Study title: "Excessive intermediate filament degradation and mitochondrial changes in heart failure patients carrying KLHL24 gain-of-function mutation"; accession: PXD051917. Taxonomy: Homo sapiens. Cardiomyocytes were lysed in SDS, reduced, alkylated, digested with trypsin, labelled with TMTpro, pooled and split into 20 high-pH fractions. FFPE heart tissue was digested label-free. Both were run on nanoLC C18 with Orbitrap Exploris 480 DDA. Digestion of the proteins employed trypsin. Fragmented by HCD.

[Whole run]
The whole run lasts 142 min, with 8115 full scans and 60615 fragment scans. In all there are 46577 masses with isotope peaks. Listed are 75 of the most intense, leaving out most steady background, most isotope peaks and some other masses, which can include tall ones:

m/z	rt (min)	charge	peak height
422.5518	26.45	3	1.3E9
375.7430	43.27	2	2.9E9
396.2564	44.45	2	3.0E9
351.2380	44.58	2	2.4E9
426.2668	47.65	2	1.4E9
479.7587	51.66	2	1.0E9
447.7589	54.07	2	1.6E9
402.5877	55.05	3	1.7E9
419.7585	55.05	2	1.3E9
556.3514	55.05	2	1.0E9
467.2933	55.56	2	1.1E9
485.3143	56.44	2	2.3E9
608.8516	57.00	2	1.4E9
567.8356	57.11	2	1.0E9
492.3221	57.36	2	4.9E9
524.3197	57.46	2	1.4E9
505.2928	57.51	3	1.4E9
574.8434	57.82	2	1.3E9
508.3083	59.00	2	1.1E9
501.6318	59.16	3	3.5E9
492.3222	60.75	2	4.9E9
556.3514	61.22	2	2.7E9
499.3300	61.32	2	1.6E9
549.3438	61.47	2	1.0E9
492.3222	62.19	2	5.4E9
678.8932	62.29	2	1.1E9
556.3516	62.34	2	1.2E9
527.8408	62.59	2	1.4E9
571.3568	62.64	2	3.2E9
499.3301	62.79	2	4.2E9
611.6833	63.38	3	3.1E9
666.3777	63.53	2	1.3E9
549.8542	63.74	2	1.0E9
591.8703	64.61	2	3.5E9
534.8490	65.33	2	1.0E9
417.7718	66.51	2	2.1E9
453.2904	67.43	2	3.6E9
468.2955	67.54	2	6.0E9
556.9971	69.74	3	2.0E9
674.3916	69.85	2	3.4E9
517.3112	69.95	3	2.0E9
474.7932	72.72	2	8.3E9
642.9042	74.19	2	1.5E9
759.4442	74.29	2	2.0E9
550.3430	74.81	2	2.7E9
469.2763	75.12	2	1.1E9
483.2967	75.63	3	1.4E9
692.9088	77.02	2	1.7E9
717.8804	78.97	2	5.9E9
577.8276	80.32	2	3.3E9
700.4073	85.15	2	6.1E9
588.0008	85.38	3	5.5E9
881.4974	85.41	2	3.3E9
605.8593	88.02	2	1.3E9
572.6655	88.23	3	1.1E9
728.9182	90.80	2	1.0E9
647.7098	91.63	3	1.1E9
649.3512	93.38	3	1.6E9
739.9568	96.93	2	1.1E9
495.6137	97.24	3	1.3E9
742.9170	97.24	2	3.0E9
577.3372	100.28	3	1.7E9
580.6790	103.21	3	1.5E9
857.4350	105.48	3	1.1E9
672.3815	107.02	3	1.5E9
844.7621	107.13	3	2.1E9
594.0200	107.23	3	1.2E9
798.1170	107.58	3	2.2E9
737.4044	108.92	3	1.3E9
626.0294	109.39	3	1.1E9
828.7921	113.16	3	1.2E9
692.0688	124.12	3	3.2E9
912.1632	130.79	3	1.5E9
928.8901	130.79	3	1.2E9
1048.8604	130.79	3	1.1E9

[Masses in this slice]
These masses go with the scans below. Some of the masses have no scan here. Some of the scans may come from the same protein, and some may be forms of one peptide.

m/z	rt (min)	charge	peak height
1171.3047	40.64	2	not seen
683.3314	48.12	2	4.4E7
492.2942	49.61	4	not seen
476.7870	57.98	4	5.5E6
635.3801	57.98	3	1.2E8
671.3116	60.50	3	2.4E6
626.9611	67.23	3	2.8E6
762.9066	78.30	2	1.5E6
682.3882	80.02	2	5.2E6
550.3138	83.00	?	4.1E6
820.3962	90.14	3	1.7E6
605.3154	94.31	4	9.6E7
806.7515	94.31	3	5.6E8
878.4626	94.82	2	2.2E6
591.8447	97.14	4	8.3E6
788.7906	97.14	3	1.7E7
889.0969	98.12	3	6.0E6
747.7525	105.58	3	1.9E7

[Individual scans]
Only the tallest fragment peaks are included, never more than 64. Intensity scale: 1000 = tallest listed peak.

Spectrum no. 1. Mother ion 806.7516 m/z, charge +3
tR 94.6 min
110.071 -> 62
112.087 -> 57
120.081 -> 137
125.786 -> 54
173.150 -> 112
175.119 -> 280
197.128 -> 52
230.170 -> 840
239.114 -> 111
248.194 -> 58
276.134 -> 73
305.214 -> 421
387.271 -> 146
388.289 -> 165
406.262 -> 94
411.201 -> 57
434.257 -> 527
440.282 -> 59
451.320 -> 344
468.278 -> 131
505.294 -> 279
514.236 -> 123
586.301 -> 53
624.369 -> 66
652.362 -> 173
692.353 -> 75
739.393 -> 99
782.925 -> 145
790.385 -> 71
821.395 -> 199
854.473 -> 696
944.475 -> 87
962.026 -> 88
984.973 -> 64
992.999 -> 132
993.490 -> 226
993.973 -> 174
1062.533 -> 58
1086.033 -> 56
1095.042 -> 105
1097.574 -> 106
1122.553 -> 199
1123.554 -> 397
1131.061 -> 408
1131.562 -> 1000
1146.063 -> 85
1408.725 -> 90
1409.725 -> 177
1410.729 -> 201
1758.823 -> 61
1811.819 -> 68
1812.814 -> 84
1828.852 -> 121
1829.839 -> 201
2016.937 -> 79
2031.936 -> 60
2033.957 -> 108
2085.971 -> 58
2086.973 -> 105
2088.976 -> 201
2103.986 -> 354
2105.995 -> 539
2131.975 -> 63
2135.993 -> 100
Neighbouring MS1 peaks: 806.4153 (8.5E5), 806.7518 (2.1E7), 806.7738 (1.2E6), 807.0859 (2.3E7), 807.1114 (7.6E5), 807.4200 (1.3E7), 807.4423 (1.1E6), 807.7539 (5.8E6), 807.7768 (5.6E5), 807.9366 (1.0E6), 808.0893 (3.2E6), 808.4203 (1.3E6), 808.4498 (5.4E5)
Best match: [TMTpro]-EAFQHEVAHEM[Oxidation]PPGSK[TMTpro] - probable, 90%
Protein: DPY30 domain-containing protein 2 (DYDC2, Q96IM9)
Interpreted peaks: y1 451.320, y15(2+) 992.999, b1 434.257, b2 505.294, b3 652.362, a1 406.262, a3 624.369, immonium H 110.071, immonium F 120.081, cleaved tag 305.214

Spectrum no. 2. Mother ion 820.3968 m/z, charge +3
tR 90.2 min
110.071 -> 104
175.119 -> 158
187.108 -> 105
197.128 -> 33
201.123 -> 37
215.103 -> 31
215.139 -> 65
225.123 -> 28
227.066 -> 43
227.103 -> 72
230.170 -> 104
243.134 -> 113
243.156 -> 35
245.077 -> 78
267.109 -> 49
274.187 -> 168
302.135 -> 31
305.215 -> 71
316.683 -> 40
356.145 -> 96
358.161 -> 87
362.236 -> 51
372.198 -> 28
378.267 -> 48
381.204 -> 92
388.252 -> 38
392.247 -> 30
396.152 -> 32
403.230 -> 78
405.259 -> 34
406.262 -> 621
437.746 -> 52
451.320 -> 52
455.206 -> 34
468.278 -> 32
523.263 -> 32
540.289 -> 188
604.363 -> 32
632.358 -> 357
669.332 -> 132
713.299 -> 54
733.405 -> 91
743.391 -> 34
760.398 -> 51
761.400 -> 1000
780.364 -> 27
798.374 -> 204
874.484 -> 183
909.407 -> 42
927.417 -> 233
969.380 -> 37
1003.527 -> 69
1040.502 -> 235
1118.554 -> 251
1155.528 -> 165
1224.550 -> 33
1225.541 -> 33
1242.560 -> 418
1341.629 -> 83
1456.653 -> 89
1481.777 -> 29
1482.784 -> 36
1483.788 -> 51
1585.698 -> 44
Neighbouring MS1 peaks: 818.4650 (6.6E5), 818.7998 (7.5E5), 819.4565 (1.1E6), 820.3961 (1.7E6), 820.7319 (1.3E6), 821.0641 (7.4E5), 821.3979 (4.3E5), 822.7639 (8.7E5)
Best match: [TMTpro]-TPEELEDVSDLEEEHEVR - confident, 99%
Protein: Catenin alpha-3 (CTNNA3, Q9UI47)
Interpreted peaks: y1 175.119, y2 274.187, y3 403.230, y4 540.289, y5 669.332, y6 798.374, y7 927.417, y8 1040.502, y9 1155.528, y10 1242.560, y11 1341.629, y12 1456.653, y13 1585.698, b1 406.262, b3 632.358, b4 761.400, b5 874.484, b6 1003.527, b7 1118.554, y4-NH3 523.263, y6-H2O 780.364, y7-H2O 909.407, y7-H2O(2+) 455.206, y10-H2O 1224.550, y10-NH3 1225.541, b4-H2O 743.391, a1 378.267, a3 604.363, a4 733.405, internal VS 187.108, internal DV 215.103, internal EL-CO 215.139, internal EL-H2O 225.123, internal ED-H2O 227.066, internal PE 227.103, internal EL 243.134, internal ED 245.077, internal EH 267.109, internal DVS 302.135, internal PEE 356.145, internal LED 358.161, internal EEH 396.152, internal PEELED 713.299, immonium H 110.071, cleaved tag 305.215

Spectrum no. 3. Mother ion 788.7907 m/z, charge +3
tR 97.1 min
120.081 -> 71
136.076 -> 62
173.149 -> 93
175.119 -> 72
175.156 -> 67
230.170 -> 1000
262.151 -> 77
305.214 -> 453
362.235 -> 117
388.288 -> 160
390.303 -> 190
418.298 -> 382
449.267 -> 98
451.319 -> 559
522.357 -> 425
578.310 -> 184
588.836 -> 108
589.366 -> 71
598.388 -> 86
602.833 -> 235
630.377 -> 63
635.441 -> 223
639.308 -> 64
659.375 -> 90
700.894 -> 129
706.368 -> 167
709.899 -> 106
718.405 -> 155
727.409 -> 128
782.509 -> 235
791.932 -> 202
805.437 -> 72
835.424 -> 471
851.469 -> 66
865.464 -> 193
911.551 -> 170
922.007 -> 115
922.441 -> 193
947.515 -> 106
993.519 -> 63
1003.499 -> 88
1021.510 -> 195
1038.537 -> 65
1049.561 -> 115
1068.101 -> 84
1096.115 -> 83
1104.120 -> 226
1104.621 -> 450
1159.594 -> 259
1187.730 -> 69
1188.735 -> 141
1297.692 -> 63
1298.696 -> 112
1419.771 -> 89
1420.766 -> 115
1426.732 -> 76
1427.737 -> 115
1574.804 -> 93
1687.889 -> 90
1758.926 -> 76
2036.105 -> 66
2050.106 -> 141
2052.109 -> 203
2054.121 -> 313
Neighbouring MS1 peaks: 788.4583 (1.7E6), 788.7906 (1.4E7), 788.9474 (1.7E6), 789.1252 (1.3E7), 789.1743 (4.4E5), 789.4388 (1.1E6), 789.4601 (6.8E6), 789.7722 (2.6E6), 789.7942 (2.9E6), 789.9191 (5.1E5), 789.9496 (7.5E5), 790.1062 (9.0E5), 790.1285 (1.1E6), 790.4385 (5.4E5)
Best match: [TMTpro]-GSEQESVK[TMTpro]EFLAK[TMTpro] - confident, 99%
Protein: cAMP-dependent protein kinase catalytic subunit alpha (PRKACA, P17612)
Interpreted peaks: y1 451.319, y2 522.357, y3 635.441, y4 782.509, y5 911.551, b1 362.235, b2 449.267, b3 578.310, b4 706.368, b6 922.441, b7 1021.510, b8(2+) 727.409, b9(2+) 791.932, b10(2+) 865.464, b11(2+) 922.007, b7-H2O 1003.499, b8-H2O(2+) 718.405, a7 993.519, immonium F 120.081, cleaved tag 305.214

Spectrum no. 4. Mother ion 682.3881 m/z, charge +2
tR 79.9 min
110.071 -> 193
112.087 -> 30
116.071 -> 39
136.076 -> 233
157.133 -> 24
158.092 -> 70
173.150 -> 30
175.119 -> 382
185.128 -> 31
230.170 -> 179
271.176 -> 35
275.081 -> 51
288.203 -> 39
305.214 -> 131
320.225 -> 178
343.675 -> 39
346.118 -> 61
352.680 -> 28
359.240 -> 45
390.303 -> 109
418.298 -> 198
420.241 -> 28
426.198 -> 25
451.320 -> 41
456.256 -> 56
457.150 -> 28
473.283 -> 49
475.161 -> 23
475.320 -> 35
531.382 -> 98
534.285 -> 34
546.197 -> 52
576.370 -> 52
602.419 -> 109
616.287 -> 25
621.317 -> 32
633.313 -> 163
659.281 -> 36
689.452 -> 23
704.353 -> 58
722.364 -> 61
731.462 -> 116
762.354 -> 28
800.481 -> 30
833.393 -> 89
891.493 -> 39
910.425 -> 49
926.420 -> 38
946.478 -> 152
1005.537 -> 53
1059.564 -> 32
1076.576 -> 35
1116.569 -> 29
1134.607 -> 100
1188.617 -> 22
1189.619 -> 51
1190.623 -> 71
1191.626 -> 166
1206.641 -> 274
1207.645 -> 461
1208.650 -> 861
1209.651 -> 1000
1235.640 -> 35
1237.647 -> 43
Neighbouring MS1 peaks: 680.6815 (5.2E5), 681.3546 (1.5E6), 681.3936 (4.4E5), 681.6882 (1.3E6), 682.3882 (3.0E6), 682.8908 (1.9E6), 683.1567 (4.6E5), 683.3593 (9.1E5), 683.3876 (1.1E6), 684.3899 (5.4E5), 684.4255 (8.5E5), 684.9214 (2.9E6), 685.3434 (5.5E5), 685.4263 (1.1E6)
Best match: [TMTpro]-IIAEC[Carbamidomethyl]NAIR - confident, 99%
Protein: Catenin alpha-3 (CTNNA3, Q9UI47)
Interpreted peaks: y1 175.119, y2 288.203, y3 359.240, y4 473.283, y5 633.313, y6 762.354, y7 833.393, y8 946.478, b1 418.298, b2 531.382, b3 602.419, b4 731.462, b5 891.493, b6 1005.537, b7 1076.576, y1-NH3 158.092, y2-NH3 271.176, y4-NH3 456.256, y5-NH3 616.287, a1 390.303, internal C[Carbamidomethyl]NA 346.118, internal AEC[Carbamidomethyl]N 475.161, immonium R-NH3 112.087, cleaved tag 305.214

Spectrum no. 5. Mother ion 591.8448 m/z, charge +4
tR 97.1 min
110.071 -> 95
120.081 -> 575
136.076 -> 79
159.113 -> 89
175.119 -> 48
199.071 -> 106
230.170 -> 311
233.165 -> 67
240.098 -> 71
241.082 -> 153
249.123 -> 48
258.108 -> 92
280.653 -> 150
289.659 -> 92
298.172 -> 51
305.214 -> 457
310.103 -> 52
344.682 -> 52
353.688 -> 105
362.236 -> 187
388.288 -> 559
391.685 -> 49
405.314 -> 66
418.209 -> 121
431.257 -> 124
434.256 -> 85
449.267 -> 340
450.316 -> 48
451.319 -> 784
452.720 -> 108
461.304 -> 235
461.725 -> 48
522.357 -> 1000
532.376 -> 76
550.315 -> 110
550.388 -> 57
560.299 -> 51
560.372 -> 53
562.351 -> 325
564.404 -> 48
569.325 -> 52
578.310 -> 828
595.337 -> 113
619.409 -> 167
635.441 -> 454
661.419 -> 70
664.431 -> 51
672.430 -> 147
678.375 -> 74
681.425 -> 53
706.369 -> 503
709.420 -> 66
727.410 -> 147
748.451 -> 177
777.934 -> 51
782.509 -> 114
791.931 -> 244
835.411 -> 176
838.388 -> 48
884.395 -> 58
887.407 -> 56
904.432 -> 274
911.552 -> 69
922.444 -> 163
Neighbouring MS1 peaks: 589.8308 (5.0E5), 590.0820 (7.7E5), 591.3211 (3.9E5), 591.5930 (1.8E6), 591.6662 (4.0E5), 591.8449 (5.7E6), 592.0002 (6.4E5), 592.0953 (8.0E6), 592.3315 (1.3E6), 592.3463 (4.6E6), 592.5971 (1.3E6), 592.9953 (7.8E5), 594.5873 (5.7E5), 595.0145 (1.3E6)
Same neutral mass as scan 3, at another charge and at about the same time. Recurring here: that scan's b6, b8(2+), b9(2+), y1, y2, y3, y4 and y5.
Best match: [TMTpro]-GSEQESVK[TMTpro]EFLAK[TMTpro] - confident, 99%
Protein: cAMP-dependent protein kinase catalytic subunit alpha (PRKACA, P17612)
Interpreted peaks: y1 451.319, y2 522.357, y3 635.441, y4 782.509, y5 911.552, y6(2+) 672.430, b1 362.236, b2 449.267, b3 578.310, b4 706.369, b5 835.411, b6 922.444, b8(2+) 727.410, b9(2+) 791.931, b2-H2O 431.257, b3-H2O 560.299, b6-H2O 904.432, a3 550.315, a4 678.375, internal EQ-H2O 240.098, internal EQ 258.108, internal VK[TMTpro] 532.376, internal K[TMTpro]E 562.351, internal SVK[TMTpro] 619.409, internal VK[TMTpro]E 661.419, internal K[TMTpro]EF 709.420, internal ESVK[TMTpro] 748.451, immonium F 120.081, cleaved tag 305.214

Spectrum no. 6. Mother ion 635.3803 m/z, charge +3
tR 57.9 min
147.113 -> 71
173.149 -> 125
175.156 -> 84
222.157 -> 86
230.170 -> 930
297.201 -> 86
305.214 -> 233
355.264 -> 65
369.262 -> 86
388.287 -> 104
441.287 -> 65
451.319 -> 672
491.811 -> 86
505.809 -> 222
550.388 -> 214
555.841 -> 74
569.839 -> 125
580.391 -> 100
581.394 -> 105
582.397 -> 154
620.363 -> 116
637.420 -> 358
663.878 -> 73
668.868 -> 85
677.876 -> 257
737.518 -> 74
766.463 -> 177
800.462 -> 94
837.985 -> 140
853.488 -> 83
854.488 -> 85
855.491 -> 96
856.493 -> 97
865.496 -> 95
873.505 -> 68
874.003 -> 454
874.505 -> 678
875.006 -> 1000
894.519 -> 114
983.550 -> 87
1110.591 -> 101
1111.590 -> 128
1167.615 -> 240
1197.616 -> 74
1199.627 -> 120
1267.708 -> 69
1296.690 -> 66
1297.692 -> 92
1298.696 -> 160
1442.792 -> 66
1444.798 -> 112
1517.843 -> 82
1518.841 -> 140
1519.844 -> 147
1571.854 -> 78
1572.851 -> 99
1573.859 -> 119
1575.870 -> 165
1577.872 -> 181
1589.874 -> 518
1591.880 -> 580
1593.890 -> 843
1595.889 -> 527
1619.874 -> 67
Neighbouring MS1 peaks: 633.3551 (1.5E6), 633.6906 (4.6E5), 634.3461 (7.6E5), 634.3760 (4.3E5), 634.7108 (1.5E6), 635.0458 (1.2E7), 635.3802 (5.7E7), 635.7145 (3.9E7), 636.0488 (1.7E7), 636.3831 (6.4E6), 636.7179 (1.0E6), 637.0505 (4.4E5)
Best match: [TMTpro]-K[TMTpro]GSEQESVK[TMTpro] - confident, 99%
Protein: cAMP-dependent protein kinase catalytic subunit alpha (PRKACA, P17612)
Interpreted peaks: y1 451.319, y2 550.388, y3 637.420, y4 766.463, y5 894.519, y7 1110.591, y8 1167.615, b1 737.518, b1(2+) 369.262, b3(2+) 441.287, b4(2+) 505.809, b5(2+) 569.839, b6 1267.708, b7(2+) 677.876, b7-H2O(2+) 668.868, cleaved tag 305.214, y7 isotope 1111.590

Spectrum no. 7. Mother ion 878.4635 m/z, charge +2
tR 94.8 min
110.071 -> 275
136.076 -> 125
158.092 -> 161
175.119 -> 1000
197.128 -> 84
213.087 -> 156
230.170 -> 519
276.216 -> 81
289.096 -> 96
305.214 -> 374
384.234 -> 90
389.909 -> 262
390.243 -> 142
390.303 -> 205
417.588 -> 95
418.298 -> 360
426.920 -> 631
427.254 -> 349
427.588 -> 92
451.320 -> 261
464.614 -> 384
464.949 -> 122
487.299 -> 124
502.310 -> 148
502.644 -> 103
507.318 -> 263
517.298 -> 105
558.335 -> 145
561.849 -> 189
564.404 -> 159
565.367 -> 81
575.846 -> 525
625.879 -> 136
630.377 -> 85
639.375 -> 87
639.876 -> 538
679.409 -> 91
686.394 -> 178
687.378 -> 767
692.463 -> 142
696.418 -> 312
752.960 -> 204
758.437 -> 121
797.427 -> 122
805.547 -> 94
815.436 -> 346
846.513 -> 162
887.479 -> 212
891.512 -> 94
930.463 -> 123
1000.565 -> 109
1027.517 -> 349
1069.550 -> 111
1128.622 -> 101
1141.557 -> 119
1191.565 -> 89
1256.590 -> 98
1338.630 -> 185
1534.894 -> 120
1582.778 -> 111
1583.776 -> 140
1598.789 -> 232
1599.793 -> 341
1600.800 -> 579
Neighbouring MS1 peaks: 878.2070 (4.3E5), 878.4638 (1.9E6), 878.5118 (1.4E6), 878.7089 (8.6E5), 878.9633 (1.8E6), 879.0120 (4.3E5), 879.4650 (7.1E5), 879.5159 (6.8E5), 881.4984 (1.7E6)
Best match: [TMTpro]-LFNTSSDAVNLDR - probable, 90%
Protein: Ubiquitin carboxyl-terminal hydrolase 46 (USP46, P62068)
Interpreted peaks: y1 175.119, y6 687.378, y11 1191.565, y12 1338.630, b1 418.298, b2 565.367, b3 679.409, b7 1069.550, y1-NH3 158.092, a1 390.303, cleaved tag 305.214

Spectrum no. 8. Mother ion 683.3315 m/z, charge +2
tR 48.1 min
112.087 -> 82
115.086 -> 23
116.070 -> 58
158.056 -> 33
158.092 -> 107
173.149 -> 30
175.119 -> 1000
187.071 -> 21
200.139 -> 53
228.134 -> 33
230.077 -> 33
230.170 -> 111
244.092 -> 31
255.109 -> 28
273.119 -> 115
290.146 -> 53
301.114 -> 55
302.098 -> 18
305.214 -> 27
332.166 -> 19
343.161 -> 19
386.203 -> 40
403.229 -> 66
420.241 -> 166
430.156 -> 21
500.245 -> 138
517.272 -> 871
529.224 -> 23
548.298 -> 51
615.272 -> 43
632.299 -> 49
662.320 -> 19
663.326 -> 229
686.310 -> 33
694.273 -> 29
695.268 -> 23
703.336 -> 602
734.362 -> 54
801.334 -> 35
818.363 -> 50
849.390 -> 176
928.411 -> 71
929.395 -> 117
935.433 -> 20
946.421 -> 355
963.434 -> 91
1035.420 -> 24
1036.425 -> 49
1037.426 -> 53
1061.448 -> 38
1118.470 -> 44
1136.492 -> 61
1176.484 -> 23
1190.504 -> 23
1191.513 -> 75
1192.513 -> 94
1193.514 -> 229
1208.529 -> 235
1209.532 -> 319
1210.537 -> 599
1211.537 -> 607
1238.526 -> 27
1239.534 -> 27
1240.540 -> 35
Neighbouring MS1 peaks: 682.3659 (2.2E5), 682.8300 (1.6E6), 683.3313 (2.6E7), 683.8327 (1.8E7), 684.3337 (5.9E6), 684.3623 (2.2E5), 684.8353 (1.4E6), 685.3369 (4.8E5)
Best match: [TMTpro]-DQDADNLDR - confident, 99%
Protein: Catenin alpha-3 (CTNNA3, Q9UI47)
Interpreted peaks: y1 175.119, y2 290.146, y3 403.229, y4 517.272, y5 632.299, y6 703.336, y7 818.363, y8 946.421, b1 420.241, b2 548.298, b3 663.326, b4 734.362, b5 849.390, b6 963.434, y1-NH3 158.092, y2-NH3 273.119, y3-NH3 386.203, y4-NH3 500.245, y5-NH3 615.272, y6-NH3 686.310, y7-NH3 801.334, y8-H2O 928.411, y8-NH3 929.395, a6 935.433, internal DA 187.071, internal NL-CO 200.139, internal NL 228.134, internal DN 230.077, internal QD 244.092, internal ADN 301.114, internal DAD 302.098, internal DNL 343.161, internal QDAD 430.156, immonium R-NH3 112.087, cleaved tag 305.214

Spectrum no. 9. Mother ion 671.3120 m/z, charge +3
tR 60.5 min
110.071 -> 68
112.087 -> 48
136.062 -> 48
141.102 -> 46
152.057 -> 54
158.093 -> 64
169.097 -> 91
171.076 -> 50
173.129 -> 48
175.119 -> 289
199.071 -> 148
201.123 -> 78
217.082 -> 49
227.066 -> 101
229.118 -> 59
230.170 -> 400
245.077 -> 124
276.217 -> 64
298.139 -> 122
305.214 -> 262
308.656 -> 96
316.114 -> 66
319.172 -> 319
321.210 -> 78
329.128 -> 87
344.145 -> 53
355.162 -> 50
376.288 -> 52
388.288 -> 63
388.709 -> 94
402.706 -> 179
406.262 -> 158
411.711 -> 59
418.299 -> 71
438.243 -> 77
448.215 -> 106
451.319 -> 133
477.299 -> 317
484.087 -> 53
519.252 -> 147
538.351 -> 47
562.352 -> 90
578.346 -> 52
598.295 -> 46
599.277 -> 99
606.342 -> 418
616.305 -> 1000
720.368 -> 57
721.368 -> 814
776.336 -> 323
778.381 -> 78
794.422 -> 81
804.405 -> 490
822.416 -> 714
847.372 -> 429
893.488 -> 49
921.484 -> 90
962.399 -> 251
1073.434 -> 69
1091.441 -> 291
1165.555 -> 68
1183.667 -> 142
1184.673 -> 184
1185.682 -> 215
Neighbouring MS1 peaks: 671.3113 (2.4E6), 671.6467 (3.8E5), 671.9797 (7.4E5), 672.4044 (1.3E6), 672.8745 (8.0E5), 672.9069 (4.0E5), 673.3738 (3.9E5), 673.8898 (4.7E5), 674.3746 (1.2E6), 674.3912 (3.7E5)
Best match: [TMTpro]-TAEDTVEDAC[Carbamidomethyl]PAEGSR - confident, 99%
Protein: Tectonin beta-propeller repeat-containing protein 1 (TECPR1, Q7Z6L1)
Interpreted peaks: y1 175.119, y3 319.172, y4 448.215, y5 519.252, y6 616.305, y6(2+) 308.656, y7 776.336, y8 847.372, y9 962.399, y10 1091.441, b1 406.262, b2 477.299, b3 606.342, b4 721.368, b5 822.416, b6 921.484, b8 1165.555, y1-NH3 158.093, y6-H2O 598.295, y6-NH3 599.277, y10-H2O 1073.434, b5-H2O 804.405, a3 578.346, a5 794.422, a6 893.488, internal PA-CO 141.102, internal PA 169.097, internal TV-CO 173.129, internal DT-H2O 199.071, internal TV 201.123, internal DT 217.082, internal ED-H2O 227.066, internal VE 229.118, internal ED 245.077, internal PAE 298.139, internal AED 316.114, internal AC[Carbamidomethyl]P 329.128, internal VED 344.145, internal PAEG 355.162, immonium R-NH3 112.087, cleaved tag 305.214

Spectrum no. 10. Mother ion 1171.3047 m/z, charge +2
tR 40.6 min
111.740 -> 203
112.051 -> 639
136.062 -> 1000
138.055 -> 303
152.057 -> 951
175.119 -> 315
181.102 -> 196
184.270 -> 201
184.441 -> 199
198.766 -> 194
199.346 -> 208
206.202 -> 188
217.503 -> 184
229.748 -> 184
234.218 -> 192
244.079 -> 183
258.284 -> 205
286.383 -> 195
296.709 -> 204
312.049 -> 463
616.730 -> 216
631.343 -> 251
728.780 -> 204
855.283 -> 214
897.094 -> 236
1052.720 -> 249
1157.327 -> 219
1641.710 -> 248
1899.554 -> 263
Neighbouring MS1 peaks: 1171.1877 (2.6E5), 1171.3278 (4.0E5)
Best match: unassigned

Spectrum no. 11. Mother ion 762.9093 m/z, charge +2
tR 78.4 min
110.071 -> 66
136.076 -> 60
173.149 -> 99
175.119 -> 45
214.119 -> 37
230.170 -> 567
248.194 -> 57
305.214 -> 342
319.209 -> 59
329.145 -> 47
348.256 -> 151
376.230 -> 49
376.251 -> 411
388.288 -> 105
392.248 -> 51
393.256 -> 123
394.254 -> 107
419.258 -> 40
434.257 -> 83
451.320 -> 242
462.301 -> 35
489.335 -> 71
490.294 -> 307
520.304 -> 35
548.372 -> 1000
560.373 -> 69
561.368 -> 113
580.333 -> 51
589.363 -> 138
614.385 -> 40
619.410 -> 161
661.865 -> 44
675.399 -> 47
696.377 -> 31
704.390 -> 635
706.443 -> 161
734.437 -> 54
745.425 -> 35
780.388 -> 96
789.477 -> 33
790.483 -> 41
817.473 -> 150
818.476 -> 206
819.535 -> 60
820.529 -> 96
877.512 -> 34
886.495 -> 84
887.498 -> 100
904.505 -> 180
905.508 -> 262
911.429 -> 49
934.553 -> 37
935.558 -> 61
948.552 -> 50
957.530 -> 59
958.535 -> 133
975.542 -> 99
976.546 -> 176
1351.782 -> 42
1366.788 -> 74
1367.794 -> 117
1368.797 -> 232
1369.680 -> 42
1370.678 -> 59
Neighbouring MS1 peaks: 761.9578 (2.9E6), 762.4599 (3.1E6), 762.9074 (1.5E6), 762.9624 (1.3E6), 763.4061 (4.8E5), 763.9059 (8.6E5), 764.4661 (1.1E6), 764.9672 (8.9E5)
Best match: [TMTpro]-NTMEMYK[TMTpro] - probable, 90%
Protein: Catenin alpha-3 (CTNNA3, Q9UI47)
Interpreted peaks: y1 451.320, y2 614.385, y3 745.425, b1 419.258, b2 520.304, b4 780.388, b5 911.429, immonium Y 136.076, cleaved tag 305.214
Apparently also in the isolation window: [TMTpro]-ANVDISAPK[TMTpro], charge 2, m/z 761.96; its peaks: b2 490.294, y2 548.372, b3 589.363, y3 619.410, b4 704.390, y4 706.443, b5 817.473, b6 904.505, y6 934.553, b7 975.542

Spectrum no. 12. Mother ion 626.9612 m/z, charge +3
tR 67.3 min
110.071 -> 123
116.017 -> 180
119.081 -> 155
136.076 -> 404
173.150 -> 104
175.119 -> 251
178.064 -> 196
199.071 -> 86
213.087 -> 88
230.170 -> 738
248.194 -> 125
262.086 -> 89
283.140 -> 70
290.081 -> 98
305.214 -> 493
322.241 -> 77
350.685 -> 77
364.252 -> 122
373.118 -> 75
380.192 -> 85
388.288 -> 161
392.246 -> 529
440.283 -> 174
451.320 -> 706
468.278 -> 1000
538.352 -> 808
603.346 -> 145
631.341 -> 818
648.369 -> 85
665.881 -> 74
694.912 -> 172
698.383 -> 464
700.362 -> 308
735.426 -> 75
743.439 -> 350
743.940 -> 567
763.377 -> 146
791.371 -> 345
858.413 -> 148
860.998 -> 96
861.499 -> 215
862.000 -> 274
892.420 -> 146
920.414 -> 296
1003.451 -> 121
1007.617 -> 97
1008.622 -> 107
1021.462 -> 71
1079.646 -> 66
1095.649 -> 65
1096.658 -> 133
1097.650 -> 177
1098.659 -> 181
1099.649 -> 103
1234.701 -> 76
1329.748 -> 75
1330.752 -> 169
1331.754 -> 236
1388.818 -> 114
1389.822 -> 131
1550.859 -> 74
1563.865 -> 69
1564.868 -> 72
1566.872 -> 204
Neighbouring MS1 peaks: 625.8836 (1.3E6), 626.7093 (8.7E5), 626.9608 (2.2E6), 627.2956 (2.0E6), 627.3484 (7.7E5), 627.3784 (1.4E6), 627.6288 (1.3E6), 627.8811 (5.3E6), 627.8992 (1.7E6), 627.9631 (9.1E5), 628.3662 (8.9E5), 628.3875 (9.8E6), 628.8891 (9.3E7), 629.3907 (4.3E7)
Best match: [TMTpro]-YYC[Carbamidomethyl]ETC[Carbamidomethyl]C[Carbamidomethyl]SK[TMTpro] - confident, 99%
Protein: Ubiquitin carboxyl-terminal hydrolase 46 (USP46, P62068)
Interpreted peaks: y1 451.320, y2 538.352, y3 698.383, y4 858.413, b1 468.278, b2 631.341, b3 791.371, b4 920.414, b5 1021.462, b5-H2O 1003.451, a1 440.283, a2 603.346, a3 763.377, a4 892.420, internal TC[Carbamidomethyl] 262.086, internal C[Carbamidomethyl]E 290.081, immonium Y 136.076, cleaved tag 305.214

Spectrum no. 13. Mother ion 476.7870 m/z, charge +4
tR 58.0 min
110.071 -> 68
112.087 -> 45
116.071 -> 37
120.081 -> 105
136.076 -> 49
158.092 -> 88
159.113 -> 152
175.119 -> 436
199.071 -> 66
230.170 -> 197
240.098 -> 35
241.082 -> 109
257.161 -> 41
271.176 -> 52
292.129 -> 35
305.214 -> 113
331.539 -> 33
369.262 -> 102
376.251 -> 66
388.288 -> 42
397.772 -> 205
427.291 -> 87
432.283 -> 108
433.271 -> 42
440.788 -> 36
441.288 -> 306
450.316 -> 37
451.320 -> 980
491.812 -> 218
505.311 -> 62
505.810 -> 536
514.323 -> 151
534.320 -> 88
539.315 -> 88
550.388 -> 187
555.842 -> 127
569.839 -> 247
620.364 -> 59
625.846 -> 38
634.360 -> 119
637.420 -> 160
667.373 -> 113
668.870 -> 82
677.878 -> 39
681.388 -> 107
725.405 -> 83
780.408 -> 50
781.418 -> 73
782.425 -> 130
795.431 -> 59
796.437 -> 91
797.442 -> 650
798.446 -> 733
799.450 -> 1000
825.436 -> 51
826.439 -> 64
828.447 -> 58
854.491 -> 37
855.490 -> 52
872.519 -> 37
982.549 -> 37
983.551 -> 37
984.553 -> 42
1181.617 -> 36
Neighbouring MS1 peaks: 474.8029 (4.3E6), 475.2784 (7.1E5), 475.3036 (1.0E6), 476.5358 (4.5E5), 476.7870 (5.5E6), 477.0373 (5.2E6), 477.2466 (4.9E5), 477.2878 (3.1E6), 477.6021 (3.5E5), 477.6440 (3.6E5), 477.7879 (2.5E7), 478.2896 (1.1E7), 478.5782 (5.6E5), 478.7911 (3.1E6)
Same neutral mass as scan 6, in a different charge state and at about the same time. Shared peaks include that scan's b1(2+), b3(2+), b4(2+), b5(2+), b7(2+), y1, y2 and y3.
Best match: [TMTpro]-K[TMTpro]GSEQESVK[TMTpro] - confident, 99%
Protein: cAMP-dependent protein kinase catalytic subunit alpha (PRKACA, P17612)
Interpreted peaks: y1 451.320, y2 550.388, y3 637.420, b1(2+) 369.262, b2(2+) 397.772, b3(2+) 441.288, b4(2+) 505.810, b5(2+) 569.839, b6(2+) 634.360, b7(2+) 677.878, b3-H2O(2+) 432.283, b6-NH3(2+) 625.846, b7-H2O(2+) 668.870, cleaved tag 305.214

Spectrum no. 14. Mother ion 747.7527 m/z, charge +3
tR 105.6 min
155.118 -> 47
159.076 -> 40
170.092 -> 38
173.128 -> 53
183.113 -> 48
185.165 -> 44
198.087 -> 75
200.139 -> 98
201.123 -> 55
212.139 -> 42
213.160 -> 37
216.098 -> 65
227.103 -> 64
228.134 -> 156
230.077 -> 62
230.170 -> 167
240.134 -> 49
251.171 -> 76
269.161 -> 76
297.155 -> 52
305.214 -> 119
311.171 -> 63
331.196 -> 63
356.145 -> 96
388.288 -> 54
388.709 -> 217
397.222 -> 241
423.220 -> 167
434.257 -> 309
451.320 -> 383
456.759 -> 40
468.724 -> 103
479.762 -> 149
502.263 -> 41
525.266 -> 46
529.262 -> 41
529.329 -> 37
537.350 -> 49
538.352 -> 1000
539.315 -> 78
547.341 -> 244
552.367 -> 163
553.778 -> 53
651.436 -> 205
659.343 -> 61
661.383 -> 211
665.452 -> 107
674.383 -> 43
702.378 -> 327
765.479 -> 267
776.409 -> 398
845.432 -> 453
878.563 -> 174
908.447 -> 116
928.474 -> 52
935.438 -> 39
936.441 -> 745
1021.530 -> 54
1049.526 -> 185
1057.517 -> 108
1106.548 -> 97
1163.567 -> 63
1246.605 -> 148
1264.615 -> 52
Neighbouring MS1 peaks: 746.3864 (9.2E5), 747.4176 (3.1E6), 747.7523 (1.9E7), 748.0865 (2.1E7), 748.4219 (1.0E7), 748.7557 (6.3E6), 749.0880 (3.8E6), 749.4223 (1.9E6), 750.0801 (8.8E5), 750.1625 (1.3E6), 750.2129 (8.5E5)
Best match: [TMTpro]-EINDC[Carbamidomethyl]IGGTVLNISK[TMTpro] - confident, 99%
Protein: Ribosomal L1 domain-containing protein 1 (RSL1D1, O76021)
Interpreted peaks: y1 451.320, y2 538.352, y3 651.436, y4 765.479, y5 878.563, b1 434.257, b2 547.341, b3 661.383, b4 776.409, b5 936.441, b6 1049.526, b7 1106.548, b8 1163.567, b9 1264.615, b2-H2O 529.329, b9-H2O 1246.605, a5 908.447, a6 1021.530, internal GT 159.076, internal TV-CO 173.128, internal TV-H2O 183.113, internal VL-CO 185.165, internal GGT-H2O 198.087, internal IN-CO 200.139, internal TV 201.123, internal VL 213.160, internal GGT 216.098, internal IN 228.134, internal ND 230.077, cleaved tag 305.214
Apparently also in the isolation window: [TMTpro]-SFYPEEVSSM[Oxidation]VLTK[TMTpro], charge 3, m/z 747.74; its peaks: b2 539.315, y2 552.367, y3 665.452, b3 702.378, b5 928.474, b6 1057.517

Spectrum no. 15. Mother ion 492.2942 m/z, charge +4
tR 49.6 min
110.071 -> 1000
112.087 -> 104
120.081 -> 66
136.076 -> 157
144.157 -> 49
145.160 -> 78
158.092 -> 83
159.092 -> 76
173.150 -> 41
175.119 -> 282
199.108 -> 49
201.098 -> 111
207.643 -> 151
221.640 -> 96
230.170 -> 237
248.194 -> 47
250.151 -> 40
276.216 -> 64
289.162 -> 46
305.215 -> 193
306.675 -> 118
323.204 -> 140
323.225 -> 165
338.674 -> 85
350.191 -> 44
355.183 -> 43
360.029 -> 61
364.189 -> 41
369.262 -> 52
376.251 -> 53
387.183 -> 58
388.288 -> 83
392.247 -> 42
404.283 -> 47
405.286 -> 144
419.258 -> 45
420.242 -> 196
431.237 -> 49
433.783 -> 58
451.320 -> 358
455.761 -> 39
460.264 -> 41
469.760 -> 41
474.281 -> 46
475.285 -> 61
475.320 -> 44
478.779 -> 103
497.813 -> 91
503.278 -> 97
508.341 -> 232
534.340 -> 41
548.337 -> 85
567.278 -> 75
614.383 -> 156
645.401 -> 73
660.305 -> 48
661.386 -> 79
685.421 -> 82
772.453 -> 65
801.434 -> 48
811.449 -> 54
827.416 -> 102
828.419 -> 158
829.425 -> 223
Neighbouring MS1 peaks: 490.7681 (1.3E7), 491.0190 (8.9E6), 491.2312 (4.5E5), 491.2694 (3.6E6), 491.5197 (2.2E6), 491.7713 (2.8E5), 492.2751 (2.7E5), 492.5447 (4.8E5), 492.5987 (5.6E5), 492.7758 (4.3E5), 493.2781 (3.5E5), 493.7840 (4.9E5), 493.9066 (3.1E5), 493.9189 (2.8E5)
Best match: [TMTpro]-K[TMTpro]EQTPEHGK[TMTpro] - confident, 99%
Protein: Ribosomal L1 domain-containing protein 1 (RSL1D1, O76021)
Interpreted peaks: y1 451.320, y2 508.341, y3 645.401, y3(2+) 323.204, b1(2+) 369.262, b2(2+) 433.783, b3(2+) 497.813, b4(2+) 548.337, b6(2+) 661.386, immonium H 110.071, cleaved tag 305.215

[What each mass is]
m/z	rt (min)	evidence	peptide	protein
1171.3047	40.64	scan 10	no label	-
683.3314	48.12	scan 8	[TMTpro]-DQDADNLDR	CTNNA3
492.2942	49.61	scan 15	[TMTpro]-K[TMTpro]EQTPEHGK[TMTpro]	RSL1D1
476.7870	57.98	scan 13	[TMTpro]-K[TMTpro]GSEQESVK[TMTpro]	PRKACA
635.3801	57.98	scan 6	[TMTpro]-K[TMTpro]GSEQESVK[TMTpro]	PRKACA
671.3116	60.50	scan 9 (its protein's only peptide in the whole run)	[TMTpro]-TAEDTVEDAC[Carbamidomethyl]PAEGSR	TECPR1 (rests on one peptide)
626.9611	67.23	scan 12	[TMTpro]-YYC[Carbamidomethyl]ETC[Carbamidomethyl]C[Carbamidomethyl]SK[TMTpro]	USP46
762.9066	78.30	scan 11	[TMTpro]-NTMEMYK[TMTpro]	CTNNA3
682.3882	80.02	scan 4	[TMTpro]-IIAEC[Carbamidomethyl]NAIR	CTNNA3
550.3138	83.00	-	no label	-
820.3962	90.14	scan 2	[TMTpro]-TPEELEDVSDLEEEHEVR	CTNNA3
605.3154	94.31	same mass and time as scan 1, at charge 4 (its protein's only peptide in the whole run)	[TMTpro]-EAFQHEVAHEM[Oxidation]PPGSK[TMTpro]	DYDC2 (rests on one peptide)
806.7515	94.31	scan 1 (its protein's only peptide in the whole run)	[TMTpro]-EAFQHEVAHEM[Oxidation]PPGSK[TMTpro]	DYDC2 (rests on one peptide)
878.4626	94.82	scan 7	[TMTpro]-LFNTSSDAVNLDR	USP46
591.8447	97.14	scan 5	[TMTpro]-GSEQESVK[TMTpro]EFLAK[TMTpro]	PRKACA
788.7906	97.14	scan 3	[TMTpro]-GSEQESVK[TMTpro]EFLAK[TMTpro]	PRKACA
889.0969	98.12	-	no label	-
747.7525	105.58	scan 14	[TMTpro]-EINDC[Carbamidomethyl]IGGTVLNISK[TMTpro]	RSL1D1

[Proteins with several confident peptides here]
- Scans 2, 4, 8 and 11: 4 peptides of Catenin alpha-3 (CTNNA3, Q9UI47). These scans cover residues 328-336, 477-483, 527-535 and 629-646 of its 895 residues.
- Scans 3, 5, 6 and 13: 2 peptides of cAMP-dependent protein kinase catalytic subunit alpha (PRKACA, P17612). These scans cover residues 9-22 of its 351 residues.
- Scans 7 and 12: 2 peptides of Ubiquitin carboxyl-terminal hydrolase 46 (USP46, P62068). These scans cover residues 227-235 and 282-294 of its 366 residues.
- Scans 14 and 15: 2 peptides of Ribosomal L1 domain-containing protein 1 (RSL1D1, O76021). These scans cover residues 193-207 and 337-345 of its 490 residues.